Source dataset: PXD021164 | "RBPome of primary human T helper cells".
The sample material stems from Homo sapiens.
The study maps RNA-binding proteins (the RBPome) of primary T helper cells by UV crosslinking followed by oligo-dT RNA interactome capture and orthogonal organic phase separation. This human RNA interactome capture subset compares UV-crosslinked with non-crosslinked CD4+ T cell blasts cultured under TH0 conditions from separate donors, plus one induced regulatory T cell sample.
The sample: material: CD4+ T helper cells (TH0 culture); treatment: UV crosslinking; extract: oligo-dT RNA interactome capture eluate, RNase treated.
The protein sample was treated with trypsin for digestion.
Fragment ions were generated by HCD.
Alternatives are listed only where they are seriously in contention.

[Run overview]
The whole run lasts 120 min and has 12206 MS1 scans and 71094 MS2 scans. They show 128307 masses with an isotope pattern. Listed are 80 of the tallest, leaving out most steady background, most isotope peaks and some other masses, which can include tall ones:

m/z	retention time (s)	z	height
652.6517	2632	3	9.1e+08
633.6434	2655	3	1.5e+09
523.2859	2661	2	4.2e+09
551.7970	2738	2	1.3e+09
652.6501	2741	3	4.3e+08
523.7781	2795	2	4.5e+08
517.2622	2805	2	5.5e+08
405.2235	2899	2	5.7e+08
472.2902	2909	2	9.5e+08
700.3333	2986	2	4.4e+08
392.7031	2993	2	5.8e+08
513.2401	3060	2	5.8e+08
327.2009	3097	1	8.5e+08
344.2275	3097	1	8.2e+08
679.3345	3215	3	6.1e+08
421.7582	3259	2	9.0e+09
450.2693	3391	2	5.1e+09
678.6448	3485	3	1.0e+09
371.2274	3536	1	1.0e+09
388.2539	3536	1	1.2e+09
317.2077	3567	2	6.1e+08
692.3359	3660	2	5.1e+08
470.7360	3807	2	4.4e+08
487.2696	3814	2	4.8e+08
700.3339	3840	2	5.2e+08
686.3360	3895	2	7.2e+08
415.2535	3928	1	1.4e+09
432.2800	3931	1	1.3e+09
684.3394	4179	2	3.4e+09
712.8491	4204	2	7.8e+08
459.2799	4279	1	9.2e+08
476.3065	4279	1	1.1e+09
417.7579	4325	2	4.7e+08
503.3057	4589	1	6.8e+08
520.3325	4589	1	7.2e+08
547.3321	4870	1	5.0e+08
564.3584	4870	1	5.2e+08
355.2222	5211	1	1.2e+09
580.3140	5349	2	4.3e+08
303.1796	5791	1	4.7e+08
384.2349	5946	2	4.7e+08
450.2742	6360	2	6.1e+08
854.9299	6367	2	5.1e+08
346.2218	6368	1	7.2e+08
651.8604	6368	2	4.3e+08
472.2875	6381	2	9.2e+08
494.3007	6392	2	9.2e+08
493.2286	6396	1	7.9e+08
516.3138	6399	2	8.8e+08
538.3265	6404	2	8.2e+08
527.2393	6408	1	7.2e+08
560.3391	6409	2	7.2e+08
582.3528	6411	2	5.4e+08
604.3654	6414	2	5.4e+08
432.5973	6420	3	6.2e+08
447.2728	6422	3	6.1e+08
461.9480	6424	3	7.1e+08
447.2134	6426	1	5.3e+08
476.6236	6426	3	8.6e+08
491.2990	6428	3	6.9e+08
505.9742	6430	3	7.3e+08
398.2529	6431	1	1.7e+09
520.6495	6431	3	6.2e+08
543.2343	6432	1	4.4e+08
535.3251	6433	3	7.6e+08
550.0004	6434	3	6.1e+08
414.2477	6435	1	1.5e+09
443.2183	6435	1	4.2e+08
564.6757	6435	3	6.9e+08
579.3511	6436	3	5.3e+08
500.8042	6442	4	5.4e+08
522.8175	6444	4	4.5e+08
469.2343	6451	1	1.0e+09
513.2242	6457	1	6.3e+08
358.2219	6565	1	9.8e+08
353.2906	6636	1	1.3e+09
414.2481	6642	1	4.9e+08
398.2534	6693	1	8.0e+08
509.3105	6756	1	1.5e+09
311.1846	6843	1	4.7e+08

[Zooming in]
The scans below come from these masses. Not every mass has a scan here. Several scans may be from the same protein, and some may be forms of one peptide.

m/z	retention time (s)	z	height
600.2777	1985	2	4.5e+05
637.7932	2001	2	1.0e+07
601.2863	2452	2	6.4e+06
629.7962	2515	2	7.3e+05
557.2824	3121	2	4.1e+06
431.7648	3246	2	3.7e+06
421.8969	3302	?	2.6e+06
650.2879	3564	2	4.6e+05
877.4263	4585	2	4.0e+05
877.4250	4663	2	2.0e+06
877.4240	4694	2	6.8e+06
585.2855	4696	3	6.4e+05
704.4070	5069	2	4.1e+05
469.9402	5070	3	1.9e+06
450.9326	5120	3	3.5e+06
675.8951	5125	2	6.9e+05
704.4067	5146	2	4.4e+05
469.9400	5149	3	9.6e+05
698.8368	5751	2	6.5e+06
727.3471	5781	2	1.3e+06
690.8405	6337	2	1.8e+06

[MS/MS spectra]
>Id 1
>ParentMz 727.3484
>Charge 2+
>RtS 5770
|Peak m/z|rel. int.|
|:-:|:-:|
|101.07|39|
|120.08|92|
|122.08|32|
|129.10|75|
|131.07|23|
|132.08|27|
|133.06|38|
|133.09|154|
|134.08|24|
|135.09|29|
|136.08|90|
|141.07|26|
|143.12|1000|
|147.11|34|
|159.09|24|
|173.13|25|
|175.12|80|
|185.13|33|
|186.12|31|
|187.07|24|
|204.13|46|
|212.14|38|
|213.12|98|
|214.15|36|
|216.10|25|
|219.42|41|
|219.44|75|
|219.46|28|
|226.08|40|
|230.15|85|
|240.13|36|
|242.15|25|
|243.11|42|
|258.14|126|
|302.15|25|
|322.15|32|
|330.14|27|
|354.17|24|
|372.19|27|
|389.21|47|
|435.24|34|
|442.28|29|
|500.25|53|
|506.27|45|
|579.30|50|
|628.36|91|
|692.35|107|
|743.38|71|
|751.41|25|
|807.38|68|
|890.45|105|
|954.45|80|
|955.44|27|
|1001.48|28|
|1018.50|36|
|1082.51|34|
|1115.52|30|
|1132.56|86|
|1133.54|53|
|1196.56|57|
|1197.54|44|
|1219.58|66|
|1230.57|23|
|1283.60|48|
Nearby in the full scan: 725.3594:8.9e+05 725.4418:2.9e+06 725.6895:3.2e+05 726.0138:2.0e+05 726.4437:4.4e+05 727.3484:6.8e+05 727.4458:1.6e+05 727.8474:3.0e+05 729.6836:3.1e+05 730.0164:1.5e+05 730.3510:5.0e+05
Candidate: [+57.0215]-ISNQFDWALM[+15.9949]R
Est. probability: 0.85
From: Leucine-rich PPR motif-containing protein, mitochondrial (LRPPRC, P42704)
Matched peaks:
- y_1+, 175.12
- y_2+, 322.15
- y_3+, 435.24
- y_4+, 506.27
- y_5+, 692.35
- y_6+, 807.38
- y_7+, 954.45
- y_8+, 1082.51
- y_9+, 1196.56
- y_10+, 1283.60
- b_2+, 258.14
- b_3+, 372.19
- b_4+, 500.25
- y_4-CH4SO+, 442.28
- y_5-CH4SO+, 628.36
- y_6-CH4SO+, 743.38
- y_7-CH4SO+, 890.45
- y_8-CH4SO+, 1018.50
- y_9-CH4SO+, 1132.56
- b_2-H2O+, 240.13
- b_3-H2O+, 354.17
- b_9-NH3+, 1115.52
- a_1+, 143.12
- a_2+, 230.15
- internal AL, 185.13
- internal NQ, 243.11
- internal SNQ, 330.14
- immonium Q, 101.07
- immonium F, 120.08
- immonium W, 159.09

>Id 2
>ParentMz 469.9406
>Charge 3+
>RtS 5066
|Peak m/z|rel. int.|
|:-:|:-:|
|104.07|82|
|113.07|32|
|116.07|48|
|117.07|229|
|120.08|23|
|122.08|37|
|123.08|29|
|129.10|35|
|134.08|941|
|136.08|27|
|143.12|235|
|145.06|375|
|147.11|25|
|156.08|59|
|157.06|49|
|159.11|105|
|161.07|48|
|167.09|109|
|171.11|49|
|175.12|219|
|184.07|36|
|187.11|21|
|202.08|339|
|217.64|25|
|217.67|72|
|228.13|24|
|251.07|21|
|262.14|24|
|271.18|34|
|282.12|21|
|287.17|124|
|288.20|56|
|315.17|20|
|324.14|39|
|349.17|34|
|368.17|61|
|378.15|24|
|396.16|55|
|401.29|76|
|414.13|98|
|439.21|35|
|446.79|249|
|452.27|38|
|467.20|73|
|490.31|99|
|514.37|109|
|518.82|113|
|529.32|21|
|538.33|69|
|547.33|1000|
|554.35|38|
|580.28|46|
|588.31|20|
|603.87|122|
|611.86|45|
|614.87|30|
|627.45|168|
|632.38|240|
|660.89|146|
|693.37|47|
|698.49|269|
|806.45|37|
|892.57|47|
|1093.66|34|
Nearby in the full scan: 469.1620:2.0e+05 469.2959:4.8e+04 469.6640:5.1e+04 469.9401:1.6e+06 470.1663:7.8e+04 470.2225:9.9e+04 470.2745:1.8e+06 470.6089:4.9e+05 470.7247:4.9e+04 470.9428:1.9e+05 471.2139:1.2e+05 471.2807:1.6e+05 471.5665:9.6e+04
Candidate: SGGLGGSH[+57.0215]ALLLLR
Est. probability: 0.90
From: Leucine-rich PPR motif-containing protein, mitochondrial (LRPPRC, P42704)
Matched peaks:
- y_1+, 175.12
- y_2+, 288.20
- y_3+, 401.29
- y_4+, 514.37
- y_5+, 627.45
- y_6+, 698.49
- y_7+, 892.57
- y_7++, 446.79
- y_8++, 490.31
- y_9++, 518.82
- y_10+, 1093.66
- y_10++, 547.33
- y_11++, 603.87
- y_12++, 632.38
- y_13++, 660.89
- b_2+, 145.06
- b_3+, 202.08
- b_4+, 315.17
- y_2-NH3+, 271.18
- y_10-H2O++, 538.33
- b_3-H2O+, 184.07
- a_2+, 117.07
- a_4+, 287.17
- internal GL-CO, 143.12
- internal GL, 171.11
- internal GGL, 228.13
- internal SH[+57.0215], 282.12
- internal GGSH[+57.0215], 396.16

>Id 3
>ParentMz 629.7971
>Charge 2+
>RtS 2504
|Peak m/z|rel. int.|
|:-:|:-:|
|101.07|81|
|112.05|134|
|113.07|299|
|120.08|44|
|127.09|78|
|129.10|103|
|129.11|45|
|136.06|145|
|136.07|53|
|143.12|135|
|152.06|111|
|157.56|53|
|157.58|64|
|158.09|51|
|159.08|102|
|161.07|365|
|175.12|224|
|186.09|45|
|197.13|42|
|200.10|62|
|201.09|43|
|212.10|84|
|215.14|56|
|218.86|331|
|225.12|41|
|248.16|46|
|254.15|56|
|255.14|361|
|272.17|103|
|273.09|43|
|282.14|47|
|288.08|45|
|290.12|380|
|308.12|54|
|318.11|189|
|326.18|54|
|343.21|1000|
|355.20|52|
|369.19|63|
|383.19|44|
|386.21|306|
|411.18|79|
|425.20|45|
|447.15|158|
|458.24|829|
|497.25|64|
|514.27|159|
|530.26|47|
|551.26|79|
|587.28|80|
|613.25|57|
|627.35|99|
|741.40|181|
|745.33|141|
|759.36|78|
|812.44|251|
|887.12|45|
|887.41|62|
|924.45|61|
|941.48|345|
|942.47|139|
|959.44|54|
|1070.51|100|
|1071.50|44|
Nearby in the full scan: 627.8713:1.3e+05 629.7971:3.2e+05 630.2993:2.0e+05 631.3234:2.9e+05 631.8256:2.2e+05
Candidate: [+57.0215]-MEEANIQPNR
Est. probability: 0.75
Other contenders: ME[+57.0215]EANIQPNR (confidence 0.15)
From: Leucine-rich PPR motif-containing protein, mitochondrial (LRPPRC, P42704)
Matched peaks (top candidate):
- y_1+, 175.12
- y_3+, 386.21
- y_4+, 514.27
- y_5+, 627.35
- y_6+, 741.40
- y_7+, 812.44
- y_8+, 941.48
- y_9+, 1070.51
- b_2+, 318.11
- b_3+, 447.15
- b_6+, 745.33
- y_1-NH3+, 158.09
- y_3-NH3+, 369.19
- y_4-NH3+, 497.25
- y_8-NH3+, 924.45
- a_1+, 161.07
- a_2+, 290.12
- immonium Q, 101.07
- immonium R, 129.11

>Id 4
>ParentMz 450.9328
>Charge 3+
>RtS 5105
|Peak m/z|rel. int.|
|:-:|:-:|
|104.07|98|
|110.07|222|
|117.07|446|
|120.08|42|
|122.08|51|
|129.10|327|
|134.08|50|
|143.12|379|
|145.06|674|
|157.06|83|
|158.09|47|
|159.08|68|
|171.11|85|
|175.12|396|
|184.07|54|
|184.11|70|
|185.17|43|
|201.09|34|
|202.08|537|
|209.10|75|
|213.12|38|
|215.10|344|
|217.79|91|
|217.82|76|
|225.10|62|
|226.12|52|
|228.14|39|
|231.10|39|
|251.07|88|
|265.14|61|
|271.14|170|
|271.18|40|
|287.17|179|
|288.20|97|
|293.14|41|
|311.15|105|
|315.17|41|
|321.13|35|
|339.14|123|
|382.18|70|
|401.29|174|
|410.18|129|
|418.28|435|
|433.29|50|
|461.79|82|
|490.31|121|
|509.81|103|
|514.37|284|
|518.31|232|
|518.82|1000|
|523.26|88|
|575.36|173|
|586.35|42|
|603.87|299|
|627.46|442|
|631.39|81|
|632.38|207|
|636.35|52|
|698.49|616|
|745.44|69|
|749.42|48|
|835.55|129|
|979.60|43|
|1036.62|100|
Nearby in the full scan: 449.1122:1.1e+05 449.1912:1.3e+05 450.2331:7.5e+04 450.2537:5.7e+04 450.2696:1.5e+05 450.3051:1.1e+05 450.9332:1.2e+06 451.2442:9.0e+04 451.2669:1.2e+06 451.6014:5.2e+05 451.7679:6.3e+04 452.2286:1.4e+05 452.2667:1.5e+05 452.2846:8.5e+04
Relative to scan 2, the neutral mass is about 57.02 Da lighter. Recurring here: that scan's b_3+, b_4+, y_1+, y_2+, y_3+, y_4+, y_5+ and y_6+. Shifted by that mass, divided by the ion's charge: that scan's y_7+ to 835.55, y_7++ to 418.28, y_8++ to 461.79, y_9++ to 490.31, y_10+ to 1036.62.
Candidate: SGGLGGSHALLLLR
Est. probability: 0.99
From: Leucine-rich PPR motif-containing protein, mitochondrial (LRPPRC, P42704)
Matched peaks:
- y_1+, 175.12
- y_2+, 288.20
- y_3+, 401.29
- y_4+, 514.37
- y_5+, 627.46
- y_6+, 698.49
- y_7+, 835.55
- y_7++, 418.28
- y_8++, 461.79
- y_9+, 979.60
- y_9++, 490.31
- y_10+, 1036.62
- y_10++, 518.82
- y_11++, 575.36
- y_12++, 603.87
- y_13++, 632.38
- b_2+, 145.06
- b_3+, 202.08
- b_4+, 315.17
- y_1-NH3+, 158.09
- y_2-NH3+, 271.18
- y_10-H2O++, 509.81
- b_3-H2O+, 184.07
- a_2+, 117.07
- a_4+, 287.17
- internal GL-CO, 143.12
- internal GL, 171.11
- internal HA, 209.10
- internal SH, 225.10
- internal GGL, 228.14
- internal GGSH, 339.14
- immonium H, 110.07

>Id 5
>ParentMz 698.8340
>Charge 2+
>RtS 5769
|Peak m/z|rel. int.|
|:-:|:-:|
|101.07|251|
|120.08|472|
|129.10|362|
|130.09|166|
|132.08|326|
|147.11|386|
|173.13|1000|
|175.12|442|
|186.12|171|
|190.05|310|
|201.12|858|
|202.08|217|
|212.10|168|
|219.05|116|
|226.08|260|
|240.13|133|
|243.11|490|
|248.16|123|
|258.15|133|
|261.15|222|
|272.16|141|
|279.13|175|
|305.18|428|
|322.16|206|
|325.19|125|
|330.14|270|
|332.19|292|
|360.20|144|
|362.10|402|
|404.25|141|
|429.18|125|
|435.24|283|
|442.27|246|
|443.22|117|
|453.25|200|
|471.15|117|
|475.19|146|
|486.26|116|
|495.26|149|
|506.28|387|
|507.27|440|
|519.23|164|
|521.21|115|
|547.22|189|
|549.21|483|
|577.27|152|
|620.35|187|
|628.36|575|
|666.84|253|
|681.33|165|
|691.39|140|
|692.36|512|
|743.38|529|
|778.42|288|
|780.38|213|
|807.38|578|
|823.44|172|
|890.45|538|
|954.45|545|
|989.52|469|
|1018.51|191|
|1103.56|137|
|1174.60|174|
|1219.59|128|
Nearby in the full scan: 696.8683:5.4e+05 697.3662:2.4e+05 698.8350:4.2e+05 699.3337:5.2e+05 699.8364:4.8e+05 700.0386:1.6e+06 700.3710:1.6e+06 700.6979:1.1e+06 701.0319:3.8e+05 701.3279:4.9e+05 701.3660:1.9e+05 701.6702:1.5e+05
Relative to scan 1, this peptide measures about 57.03 Da lighter. Shared peaks include that scan's y_1+, y_2+, y_3+, y_4+, y_5+, y_6+ and y_7+. Shifted by that mass: that scan's b_4+ to 443.22.
Candidate: ISNQFDWALM[+15.9949]R
Est. probability: 0.99
From: Leucine-rich PPR motif-containing protein, mitochondrial (LRPPRC, P42704)
Matched peaks:
- y_1+, 175.12
- y_2+, 322.16
- y_3+, 435.24
- y_4+, 506.28
- y_5+, 692.36
- y_6+, 807.38
- y_7+, 954.45
- b_2+, 201.12
- b_4+, 443.22
- y_4-CH4SO+, 442.27
- y_5-CH4SO+, 628.36
- y_6-CH4SO+, 743.38
- y_7-CH4SO+, 890.45
- y_8-CH4SO+, 1018.51
- y_10-CH4SO+, 1219.59
- a_2+, 173.13
- internal SNQ, 330.14
- immonium Q, 101.07
- immonium F, 120.08

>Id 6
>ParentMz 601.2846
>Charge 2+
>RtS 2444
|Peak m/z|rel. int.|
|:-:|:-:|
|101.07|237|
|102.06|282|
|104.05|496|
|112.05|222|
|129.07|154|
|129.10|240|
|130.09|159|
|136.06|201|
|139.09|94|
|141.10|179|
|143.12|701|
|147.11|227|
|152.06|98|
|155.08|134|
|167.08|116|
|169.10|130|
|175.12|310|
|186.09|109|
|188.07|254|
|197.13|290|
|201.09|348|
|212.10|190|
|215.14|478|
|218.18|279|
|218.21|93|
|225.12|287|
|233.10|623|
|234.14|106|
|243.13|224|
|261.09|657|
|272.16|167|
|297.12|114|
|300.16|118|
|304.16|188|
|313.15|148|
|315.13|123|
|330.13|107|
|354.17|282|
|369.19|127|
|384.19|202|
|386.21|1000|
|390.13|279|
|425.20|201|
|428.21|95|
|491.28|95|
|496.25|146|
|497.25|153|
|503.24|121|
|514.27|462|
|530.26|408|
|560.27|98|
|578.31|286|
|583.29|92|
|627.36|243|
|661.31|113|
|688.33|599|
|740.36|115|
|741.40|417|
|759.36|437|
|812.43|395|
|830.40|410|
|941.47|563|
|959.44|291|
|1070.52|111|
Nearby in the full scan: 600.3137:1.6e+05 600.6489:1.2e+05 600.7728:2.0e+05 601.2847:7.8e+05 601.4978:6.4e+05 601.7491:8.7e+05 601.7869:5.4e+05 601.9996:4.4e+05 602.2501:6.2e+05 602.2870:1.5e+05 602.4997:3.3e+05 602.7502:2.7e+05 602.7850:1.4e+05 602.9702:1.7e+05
Candidate: MEEANIQPNR
Est. probability: 0.99
From: Leucine-rich PPR motif-containing protein, mitochondrial (LRPPRC, P42704)
Matched peaks:
- y_1+, 175.12
- y_3+, 386.21
- y_4+, 514.27
- y_5+, 627.36
- y_6+, 741.40
- y_7+, 812.43
- y_8+, 941.47
- y_9+, 1070.52
- b_2+, 261.09
- b_3+, 390.13
- y_3-NH3+, 369.19
- y_4-NH3+, 497.25
- a_2+, 233.10
- internal EAN-H2O, 297.12
- internal EAN, 315.13
- internal EEA, 330.13
- internal EANI, 428.21
- immonium Q, 101.07
- immonium E, 102.06
- immonium M, 104.05

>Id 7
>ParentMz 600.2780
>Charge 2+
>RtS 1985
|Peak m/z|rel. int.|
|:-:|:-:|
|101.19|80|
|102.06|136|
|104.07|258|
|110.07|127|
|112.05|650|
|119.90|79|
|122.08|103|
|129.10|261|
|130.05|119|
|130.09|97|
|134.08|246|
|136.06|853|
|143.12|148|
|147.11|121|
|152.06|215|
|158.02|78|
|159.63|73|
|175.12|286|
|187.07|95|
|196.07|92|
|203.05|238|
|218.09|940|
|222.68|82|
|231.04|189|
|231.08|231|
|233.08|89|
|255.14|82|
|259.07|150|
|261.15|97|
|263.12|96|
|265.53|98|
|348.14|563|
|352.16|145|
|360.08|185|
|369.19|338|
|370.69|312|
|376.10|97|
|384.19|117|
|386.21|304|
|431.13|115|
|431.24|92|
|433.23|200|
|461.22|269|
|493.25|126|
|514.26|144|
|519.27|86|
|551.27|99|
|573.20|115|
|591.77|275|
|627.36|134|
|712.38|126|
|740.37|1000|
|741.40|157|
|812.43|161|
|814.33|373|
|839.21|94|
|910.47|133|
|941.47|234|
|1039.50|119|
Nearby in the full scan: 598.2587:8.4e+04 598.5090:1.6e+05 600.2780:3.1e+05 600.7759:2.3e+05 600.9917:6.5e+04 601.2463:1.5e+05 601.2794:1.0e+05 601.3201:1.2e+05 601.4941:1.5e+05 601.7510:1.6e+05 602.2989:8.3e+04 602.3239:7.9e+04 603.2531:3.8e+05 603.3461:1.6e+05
Compared with scan 6, the neutral mass is about 2.01 Da lighter. The peaks in common include scan 6's y_1+, y_3+, y_5+, y_6+, y_7+ and y_8+. Moved by the same mass: scan 6's b_2+ to 259.07.
Candidate: M[+15.9949]E[-18.0106]EANIQPNR
Est. probability: 0.90
From: Leucine-rich PPR motif-containing protein, mitochondrial (LRPPRC, P42704)
Matched peaks:
- y_1+, 175.12
- y_3+, 386.21
- y_5+, 627.36
- y_6+, 741.40
- y_7+, 812.43
- y_8+, 941.47
- b_2+, 259.07
- b_5+, 573.20
- b_7+, 814.33
- y_3-NH3+, 369.19
- a_2+, 231.08
- precursor-NH3++, 591.77
- immonium E, 102.06

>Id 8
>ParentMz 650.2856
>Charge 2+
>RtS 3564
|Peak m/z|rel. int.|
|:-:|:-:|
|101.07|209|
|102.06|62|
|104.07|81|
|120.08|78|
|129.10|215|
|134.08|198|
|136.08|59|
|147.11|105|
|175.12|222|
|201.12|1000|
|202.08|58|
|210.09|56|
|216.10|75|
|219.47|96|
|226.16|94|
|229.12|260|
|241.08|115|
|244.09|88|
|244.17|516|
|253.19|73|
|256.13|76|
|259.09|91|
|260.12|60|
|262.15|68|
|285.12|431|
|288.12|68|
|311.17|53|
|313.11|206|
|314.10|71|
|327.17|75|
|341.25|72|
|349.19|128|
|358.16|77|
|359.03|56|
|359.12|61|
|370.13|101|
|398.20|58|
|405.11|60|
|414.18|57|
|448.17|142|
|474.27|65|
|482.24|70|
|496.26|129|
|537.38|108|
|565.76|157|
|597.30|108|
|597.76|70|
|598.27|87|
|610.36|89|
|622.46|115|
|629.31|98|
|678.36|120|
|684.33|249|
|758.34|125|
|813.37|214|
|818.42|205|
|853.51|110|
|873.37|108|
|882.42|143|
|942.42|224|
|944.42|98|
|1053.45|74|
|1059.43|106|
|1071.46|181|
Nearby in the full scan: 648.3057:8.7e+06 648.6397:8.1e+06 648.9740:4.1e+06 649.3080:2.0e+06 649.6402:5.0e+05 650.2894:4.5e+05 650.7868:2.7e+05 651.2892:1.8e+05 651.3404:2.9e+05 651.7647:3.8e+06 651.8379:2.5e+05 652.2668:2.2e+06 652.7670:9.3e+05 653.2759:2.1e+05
Candidate: DIQ[+0.9840]EESTFSSR
Est. probability: 0.99
From: Leucine-rich PPR motif-containing protein, mitochondrial (LRPPRC, P42704)
Matched peaks:
- y_1+, 175.12
- y_2+, 262.15
- y_3+, 349.19
- y_4+, 496.26
- y_5+, 597.30
- y_6+, 684.33
- y_7+, 813.37
- y_8+, 942.42
- y_9+, 1071.46
- b_2+, 229.12
- b_3+, 358.16
- y_9-H2O+, 1053.45
- a_2+, 201.12
- immonium E, 102.06
- immonium F, 120.08

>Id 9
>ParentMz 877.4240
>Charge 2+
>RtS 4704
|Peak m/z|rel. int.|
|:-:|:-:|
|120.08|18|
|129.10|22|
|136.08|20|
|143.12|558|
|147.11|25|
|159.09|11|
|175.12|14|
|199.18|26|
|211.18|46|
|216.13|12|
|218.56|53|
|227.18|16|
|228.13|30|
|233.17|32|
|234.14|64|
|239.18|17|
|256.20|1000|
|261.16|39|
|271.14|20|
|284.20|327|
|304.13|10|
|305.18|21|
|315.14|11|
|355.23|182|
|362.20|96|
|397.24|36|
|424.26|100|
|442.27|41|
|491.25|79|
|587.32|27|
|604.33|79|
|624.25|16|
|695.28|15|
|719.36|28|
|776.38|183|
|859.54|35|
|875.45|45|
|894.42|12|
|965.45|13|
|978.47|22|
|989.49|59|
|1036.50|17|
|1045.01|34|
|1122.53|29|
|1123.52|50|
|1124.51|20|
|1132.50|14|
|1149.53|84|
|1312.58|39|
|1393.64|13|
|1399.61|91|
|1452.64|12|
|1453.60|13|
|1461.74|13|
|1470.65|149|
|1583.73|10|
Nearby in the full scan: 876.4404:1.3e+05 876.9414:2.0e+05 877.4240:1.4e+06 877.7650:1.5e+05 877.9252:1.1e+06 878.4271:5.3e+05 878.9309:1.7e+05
Candidate: [+57.0215]-LIASYC[+57.0215]NVGDIEGASK
Est. probability: 0.80
From: Leucine-rich PPR motif-containing protein, mitochondrial (LRPPRC, P42704), if the peptide is right
Matched peaks:
- y_1+, 147.11
- y_2+, 234.14
- y_3+, 305.18
- y_4+, 362.20
- y_5+, 491.25
- y_6+, 604.33
- y_7+, 719.36
- y_8+, 776.38
- y_9+, 875.45
- y_10+, 989.49
- y_11+, 1149.53
- y_12+, 1312.58
- y_13+, 1399.61
- y_14+, 1470.65
- y_15+, 1583.73
- b_2+, 284.20
- b_3+, 355.23
- b_4+, 442.27
- b_8+, 978.47
- y_1-H2O+, 129.10
- y_2-H2O+, 216.13
- y_14-H2O+, 1452.64
- b_4-H2O+, 424.26
- b_5-H2O+, 587.32
- a_1+, 143.12
- a_2+, 256.20
- internal NVG, 271.14
- immonium Y, 136.08

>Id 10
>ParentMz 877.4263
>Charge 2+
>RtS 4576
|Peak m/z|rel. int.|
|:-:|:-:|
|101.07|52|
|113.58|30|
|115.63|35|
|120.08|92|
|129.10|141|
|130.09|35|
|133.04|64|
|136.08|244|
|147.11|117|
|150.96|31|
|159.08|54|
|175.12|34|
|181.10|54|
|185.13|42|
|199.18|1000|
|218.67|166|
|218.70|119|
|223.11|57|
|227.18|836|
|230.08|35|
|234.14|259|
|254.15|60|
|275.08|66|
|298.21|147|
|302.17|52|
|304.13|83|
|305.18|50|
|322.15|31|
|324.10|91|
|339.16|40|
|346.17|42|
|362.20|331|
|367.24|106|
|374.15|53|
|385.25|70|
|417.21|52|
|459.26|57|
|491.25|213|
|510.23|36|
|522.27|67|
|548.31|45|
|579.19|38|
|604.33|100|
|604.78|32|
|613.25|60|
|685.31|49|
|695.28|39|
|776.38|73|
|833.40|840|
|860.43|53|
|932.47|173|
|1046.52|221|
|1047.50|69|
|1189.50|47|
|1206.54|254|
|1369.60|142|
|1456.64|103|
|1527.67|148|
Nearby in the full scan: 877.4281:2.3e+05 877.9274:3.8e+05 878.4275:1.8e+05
Candidate: LIASYC[+57.0215]NVGD[+57.0215]IEGASK
Est. probability: 0.90
From: Leucine-rich PPR motif-containing protein, mitochondrial (LRPPRC, P42704)
Matched peaks:
- y_1+, 147.11
- y_2+, 234.14
- y_3+, 305.18
- y_4+, 362.20
- y_5+, 491.25
- y_6+, 604.33
- y_7+, 776.38
- y_8+, 833.40
- y_9+, 932.47
- y_10+, 1046.52
- y_11+, 1206.54
- y_12+, 1369.60
- y_12++, 685.31
- y_13+, 1456.64
- y_14+, 1527.67
- b_2+, 227.18
- b_3+, 298.21
- b_4+, 385.25
- b_5+, 548.31
- y_1-H2O+, 129.10
- y_1-NH3+, 130.09
- b_4-H2O+, 367.24
- a_2+, 199.18
- internal AS, 159.08
- internal IA, 185.13
- internal GD[+57.0215], 230.08
- internal C[+57.0215]N, 275.08
- internal YC[+57.0215], 324.10
- internal C[+57.0215]NV, 374.15
- immonium C(cam), 133.04
- immonium Y, 136.08

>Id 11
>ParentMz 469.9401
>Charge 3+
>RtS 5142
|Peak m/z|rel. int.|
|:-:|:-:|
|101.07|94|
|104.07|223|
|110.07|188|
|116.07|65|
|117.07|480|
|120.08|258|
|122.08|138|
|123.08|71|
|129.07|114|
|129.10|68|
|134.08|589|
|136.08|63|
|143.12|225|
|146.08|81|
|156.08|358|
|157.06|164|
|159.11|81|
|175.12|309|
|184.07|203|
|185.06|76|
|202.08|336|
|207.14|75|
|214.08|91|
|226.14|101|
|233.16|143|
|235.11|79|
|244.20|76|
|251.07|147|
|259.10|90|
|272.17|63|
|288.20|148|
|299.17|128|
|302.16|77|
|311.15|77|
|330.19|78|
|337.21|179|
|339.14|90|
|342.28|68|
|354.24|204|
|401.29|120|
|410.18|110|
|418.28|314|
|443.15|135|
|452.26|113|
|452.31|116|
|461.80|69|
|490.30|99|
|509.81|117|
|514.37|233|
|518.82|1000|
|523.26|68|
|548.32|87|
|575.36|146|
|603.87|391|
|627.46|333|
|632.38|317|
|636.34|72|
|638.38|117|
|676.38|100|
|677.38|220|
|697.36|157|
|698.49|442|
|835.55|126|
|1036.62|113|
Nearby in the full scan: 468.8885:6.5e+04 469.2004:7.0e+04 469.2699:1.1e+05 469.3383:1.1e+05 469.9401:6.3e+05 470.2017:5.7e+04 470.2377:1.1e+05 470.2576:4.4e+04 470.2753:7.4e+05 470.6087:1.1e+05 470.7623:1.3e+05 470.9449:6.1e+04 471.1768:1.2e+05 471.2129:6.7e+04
Same precursor as scan 2. A modification may sit on another residue here, which would move the fragments between the two sites. The peaks in common include scan 2's y_1+, y_2+, y_3+, y_4+, y_5+ and y_6+.
Candidate: [+57.0215]-SGGLGGSHALLLLR
Est. probability: 0.85
From: Leucine-rich PPR motif-containing protein, mitochondrial (LRPPRC, P42704)
Matched peaks:
- y_1+, 175.12
- y_2+, 288.20
- y_3+, 401.29
- y_4+, 514.37
- y_5+, 627.46
- y_6+, 698.49
- y_7+, 835.55
- y_7++, 418.28
- y_8++, 461.80
- y_9++, 490.30
- y_10+, 1036.62
- y_10++, 518.82
- y_11++, 575.36
- y_12++, 603.87
- y_13++, 632.38
- b_2+, 202.08
- b_3+, 259.10
- y_10-H2O++, 509.81
- b_2-H2O+, 184.07
- a_1+, 117.07
- internal GGSH, 339.14
- immonium H, 110.07

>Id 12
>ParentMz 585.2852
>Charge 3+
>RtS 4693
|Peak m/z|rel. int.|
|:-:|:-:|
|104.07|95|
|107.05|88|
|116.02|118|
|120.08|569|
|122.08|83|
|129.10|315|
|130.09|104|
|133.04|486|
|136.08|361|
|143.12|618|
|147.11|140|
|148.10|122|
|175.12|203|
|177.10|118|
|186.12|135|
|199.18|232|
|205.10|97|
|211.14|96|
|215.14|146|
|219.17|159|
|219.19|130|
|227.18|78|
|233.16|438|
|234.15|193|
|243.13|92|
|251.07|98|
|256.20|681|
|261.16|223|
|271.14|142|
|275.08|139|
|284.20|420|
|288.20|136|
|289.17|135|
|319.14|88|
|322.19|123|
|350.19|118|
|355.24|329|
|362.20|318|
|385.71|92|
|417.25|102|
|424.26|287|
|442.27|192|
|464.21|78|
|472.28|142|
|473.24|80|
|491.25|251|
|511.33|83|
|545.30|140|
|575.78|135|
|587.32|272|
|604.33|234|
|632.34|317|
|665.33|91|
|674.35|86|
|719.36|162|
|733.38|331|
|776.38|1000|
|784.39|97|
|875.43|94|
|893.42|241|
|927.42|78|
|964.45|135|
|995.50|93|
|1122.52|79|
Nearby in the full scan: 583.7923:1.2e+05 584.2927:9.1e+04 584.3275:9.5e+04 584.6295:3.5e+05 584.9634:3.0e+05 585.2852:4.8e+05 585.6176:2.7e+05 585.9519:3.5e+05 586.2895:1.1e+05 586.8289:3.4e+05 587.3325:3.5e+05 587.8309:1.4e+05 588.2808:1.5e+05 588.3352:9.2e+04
Same neutral mass as scan 10, in a different charge state, but 2 min later. A modification may sit on another residue here, which would move the fragments between the two sites. The peaks in common include scan 10's y_1+, y_2+, y_4+, y_5+ and y_6+.
Candidate: [+57.0215]-LIASYC[+57.0215]NVGDIEGASK
Est. probability: 0.70
From: Leucine-rich PPR motif-containing protein, mitochondrial (LRPPRC, P42704), if the peptide is right
Matched peaks:
- y_1+, 147.11
- y_2+, 234.15
- y_4+, 362.20
- y_5+, 491.25
- y_6+, 604.33
- y_7+, 719.36
- y_8+, 776.38
- b_2+, 284.20
- b_3+, 355.24
- b_4+, 442.27
- y_1-H2O+, 129.10
- y_1-NH3+, 130.09
- y_5-H2O+, 473.24
- b_4-H2O+, 424.26
- b_5-H2O+, 587.32
- a_1+, 143.12
- a_2+, 256.20
- internal IE-CO, 215.14
- internal IE, 243.13
- internal NVG, 271.14
- internal C[+57.0215]N, 275.08
- immonium C(cam), 133.04
- immonium Y, 136.08

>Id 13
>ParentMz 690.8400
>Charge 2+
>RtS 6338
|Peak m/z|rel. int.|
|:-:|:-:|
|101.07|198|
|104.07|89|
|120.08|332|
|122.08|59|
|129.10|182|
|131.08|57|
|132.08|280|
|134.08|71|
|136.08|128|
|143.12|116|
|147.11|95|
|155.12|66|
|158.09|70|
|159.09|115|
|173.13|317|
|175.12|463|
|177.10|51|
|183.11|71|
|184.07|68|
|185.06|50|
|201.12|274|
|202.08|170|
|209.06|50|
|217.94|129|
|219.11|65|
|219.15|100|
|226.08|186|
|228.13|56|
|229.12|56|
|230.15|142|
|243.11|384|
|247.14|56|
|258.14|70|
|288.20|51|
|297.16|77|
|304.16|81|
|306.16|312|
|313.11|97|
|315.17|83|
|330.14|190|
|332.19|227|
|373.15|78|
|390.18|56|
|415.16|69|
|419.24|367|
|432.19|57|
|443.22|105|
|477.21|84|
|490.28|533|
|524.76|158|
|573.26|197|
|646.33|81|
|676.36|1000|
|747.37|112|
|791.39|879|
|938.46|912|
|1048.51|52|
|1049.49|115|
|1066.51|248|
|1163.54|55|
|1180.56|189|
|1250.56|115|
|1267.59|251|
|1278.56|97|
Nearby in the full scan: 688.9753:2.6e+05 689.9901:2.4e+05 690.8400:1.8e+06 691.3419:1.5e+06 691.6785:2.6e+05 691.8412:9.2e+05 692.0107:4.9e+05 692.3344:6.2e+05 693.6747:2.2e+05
Relative to scan 5, the neutral mass is about 15.99 Da lighter. The peaks in common include scan 5's b_2+, b_4+ and y_1+. Moved by the same mass: scan 5's y_2+ to 306.16, y_3+ to 419.24, y_4+ to 490.28, y_5+ to 676.36, y_6+ to 791.39.
Candidate: ISNQFDWALMR
Est. probability: 0.99
From: Leucine-rich PPR motif-containing protein, mitochondrial (LRPPRC, P42704)
Matched peaks:
- y_1+, 175.12
- y_2+, 306.16
- y_3+, 419.24
- y_4+, 490.28
- y_5+, 676.36
- y_6+, 791.39
- y_7+, 938.46
- y_8+, 1066.51
- y_9+, 1180.56
- y_10+, 1267.59
- b_2+, 201.12
- b_3+, 315.17
- b_4+, 443.22
- y_1-NH3+, 158.09
- y_8-H2O+, 1048.51
- y_8-NH3+, 1049.49
- y_8-H2O++, 524.76
- y_9-NH3+, 1163.54
- y_10-NH3+, 1250.56
- b_2-H2O+, 183.11
- b_3-H2O+, 297.16
- b_5-NH3+, 573.26
- a_2+, 173.13
- internal SN-H2O, 184.07
- internal SN, 202.08
- internal NQ, 243.11
- internal SNQ, 330.14
- internal DWA, 373.15
- internal NQF, 390.18
- internal SNQF, 477.21
- immonium Q, 101.07
- immonium F, 120.08
- immonium W, 159.09

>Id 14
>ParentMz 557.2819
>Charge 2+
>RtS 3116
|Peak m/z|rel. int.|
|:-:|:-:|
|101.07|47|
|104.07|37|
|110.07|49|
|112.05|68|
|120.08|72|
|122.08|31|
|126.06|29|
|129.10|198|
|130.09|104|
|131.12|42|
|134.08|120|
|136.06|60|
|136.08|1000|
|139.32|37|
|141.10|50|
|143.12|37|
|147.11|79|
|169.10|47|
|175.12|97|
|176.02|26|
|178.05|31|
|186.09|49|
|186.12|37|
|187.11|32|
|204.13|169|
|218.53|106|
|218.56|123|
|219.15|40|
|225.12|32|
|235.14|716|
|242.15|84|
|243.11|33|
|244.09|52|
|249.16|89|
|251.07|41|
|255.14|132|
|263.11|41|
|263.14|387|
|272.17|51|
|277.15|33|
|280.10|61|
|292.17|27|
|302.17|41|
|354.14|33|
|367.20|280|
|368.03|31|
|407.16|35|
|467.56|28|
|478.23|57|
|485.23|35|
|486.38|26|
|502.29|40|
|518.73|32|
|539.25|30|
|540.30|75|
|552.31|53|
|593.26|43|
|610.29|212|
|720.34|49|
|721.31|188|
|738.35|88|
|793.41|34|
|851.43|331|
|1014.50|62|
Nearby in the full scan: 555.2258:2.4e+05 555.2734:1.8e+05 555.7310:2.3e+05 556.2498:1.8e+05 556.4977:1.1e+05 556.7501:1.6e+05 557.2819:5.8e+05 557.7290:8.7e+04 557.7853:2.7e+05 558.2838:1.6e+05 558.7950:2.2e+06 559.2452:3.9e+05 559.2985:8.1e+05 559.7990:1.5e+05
Candidate: VYLQNE[+57.0215]YK
Est. probability: 0.50
Other contenders: VYLQNEYK[+57.0215] (confidence 0.10)
From: Leucine-rich PPR motif-containing protein, mitochondrial (LRPPRC, P42704), if the peptide is right
Matched peaks (top candidate):
- y_1+, 147.11
- y_4+, 610.29
- y_5+, 738.35
- y_6+, 851.43
- y_7+, 1014.50
- b_2+, 263.14
- y_1-H2O+, 129.10
- y_1-NH3+, 130.09
- y_2-H2O+, 292.17
- y_3-H2O+, 478.23
- y_4-NH3+, 593.26
- y_5-H2O+, 720.34
- y_5-NH3+, 721.31
- a_2+, 235.14
- internal LQ, 242.15
- internal QN, 243.11
- immonium Q, 101.07
- immonium Y, 136.08

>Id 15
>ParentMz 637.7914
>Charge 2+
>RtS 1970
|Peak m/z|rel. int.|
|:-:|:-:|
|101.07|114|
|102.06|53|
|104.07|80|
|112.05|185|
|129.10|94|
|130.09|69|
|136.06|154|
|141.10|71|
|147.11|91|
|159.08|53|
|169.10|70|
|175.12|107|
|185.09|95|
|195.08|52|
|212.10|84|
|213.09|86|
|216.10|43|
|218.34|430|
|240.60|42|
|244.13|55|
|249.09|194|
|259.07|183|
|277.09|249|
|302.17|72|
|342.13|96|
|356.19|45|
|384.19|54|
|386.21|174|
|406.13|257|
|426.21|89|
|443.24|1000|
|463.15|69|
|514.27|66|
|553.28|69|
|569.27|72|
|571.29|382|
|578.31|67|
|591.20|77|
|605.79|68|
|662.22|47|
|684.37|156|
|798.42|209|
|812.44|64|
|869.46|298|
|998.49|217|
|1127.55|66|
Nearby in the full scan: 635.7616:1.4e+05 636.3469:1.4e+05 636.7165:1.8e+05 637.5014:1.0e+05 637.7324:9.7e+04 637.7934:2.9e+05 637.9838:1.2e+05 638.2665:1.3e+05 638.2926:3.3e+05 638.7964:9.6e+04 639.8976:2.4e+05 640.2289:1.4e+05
Candidate: no confident match

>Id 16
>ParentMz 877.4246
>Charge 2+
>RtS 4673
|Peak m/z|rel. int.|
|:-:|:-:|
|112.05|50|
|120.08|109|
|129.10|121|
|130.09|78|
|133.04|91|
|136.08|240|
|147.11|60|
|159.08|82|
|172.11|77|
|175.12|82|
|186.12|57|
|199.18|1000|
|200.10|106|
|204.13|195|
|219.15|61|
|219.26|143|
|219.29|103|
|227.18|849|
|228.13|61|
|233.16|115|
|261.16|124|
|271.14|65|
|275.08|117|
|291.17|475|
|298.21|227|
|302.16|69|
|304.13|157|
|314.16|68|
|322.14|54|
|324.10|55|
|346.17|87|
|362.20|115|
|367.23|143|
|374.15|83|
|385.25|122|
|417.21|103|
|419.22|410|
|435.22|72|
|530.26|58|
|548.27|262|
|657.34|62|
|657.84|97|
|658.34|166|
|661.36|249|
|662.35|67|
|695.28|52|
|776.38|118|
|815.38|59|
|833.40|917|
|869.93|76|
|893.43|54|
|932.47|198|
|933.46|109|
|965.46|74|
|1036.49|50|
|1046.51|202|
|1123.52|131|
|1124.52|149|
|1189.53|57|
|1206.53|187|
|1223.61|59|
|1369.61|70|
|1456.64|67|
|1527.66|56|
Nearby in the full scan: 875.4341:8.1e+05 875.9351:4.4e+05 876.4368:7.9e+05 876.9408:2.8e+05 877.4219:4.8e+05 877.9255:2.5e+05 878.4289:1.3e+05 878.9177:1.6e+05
Candidate: no peptide assigned

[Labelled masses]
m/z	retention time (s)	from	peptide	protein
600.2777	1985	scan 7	M[+15.9949]E[-18.0106]EANIQPNR	LRPPRC
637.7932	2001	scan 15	no label	-
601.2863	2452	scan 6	MEEANIQPNR	LRPPRC
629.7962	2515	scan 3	[+57.0215]-MEEANIQPNR (site uncertain)	LRPPRC
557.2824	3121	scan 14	VYLQNE[+57.0215]YK (uncertain)	LRPPRC, if the peptide is right
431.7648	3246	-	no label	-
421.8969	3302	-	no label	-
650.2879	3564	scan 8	DIQ[+0.9840]EESTFSSR	LRPPRC
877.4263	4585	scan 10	LIASYC[+57.0215]NVGD[+57.0215]IEGASK	LRPPRC
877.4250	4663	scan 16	no label	-
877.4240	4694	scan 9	[+57.0215]-LIASYC[+57.0215]NVGDIEGASK (uncertain)	LRPPRC, if the peptide is right
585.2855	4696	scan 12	[+57.0215]-LIASYC[+57.0215]NVGDIEGASK (uncertain)	LRPPRC, if the peptide is right
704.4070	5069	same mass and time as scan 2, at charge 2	SGGLGGSH[+57.0215]ALLLLR	LRPPRC
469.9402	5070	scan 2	SGGLGGSH[+57.0215]ALLLLR	LRPPRC
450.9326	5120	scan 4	SGGLGGSHALLLLR	LRPPRC
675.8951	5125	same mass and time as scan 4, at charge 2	SGGLGGSHALLLLR	LRPPRC
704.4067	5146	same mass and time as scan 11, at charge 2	[+57.0215]-SGGLGGSHALLLLR	LRPPRC
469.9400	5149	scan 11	[+57.0215]-SGGLGGSHALLLLR	LRPPRC
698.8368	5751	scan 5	ISNQFDWALM[+15.9949]R	LRPPRC
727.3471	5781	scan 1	[+57.0215]-ISNQFDWALM[+15.9949]R	LRPPRC
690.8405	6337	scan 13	ISNQFDWALMR	LRPPRC

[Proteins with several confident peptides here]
- Scans 1, 2, 3, 4, 5, 6, 7, 8, 10, 11 and 13: 5 peptides of Leucine-rich PPR motif-containing protein, mitochondrial (LRPPRC, P42704). These scans cover residues 67-77, 79-89, 115-128, 188-197 and 203-218 of its 1394 residues. Scans 9, 12 and 14 may belong here too.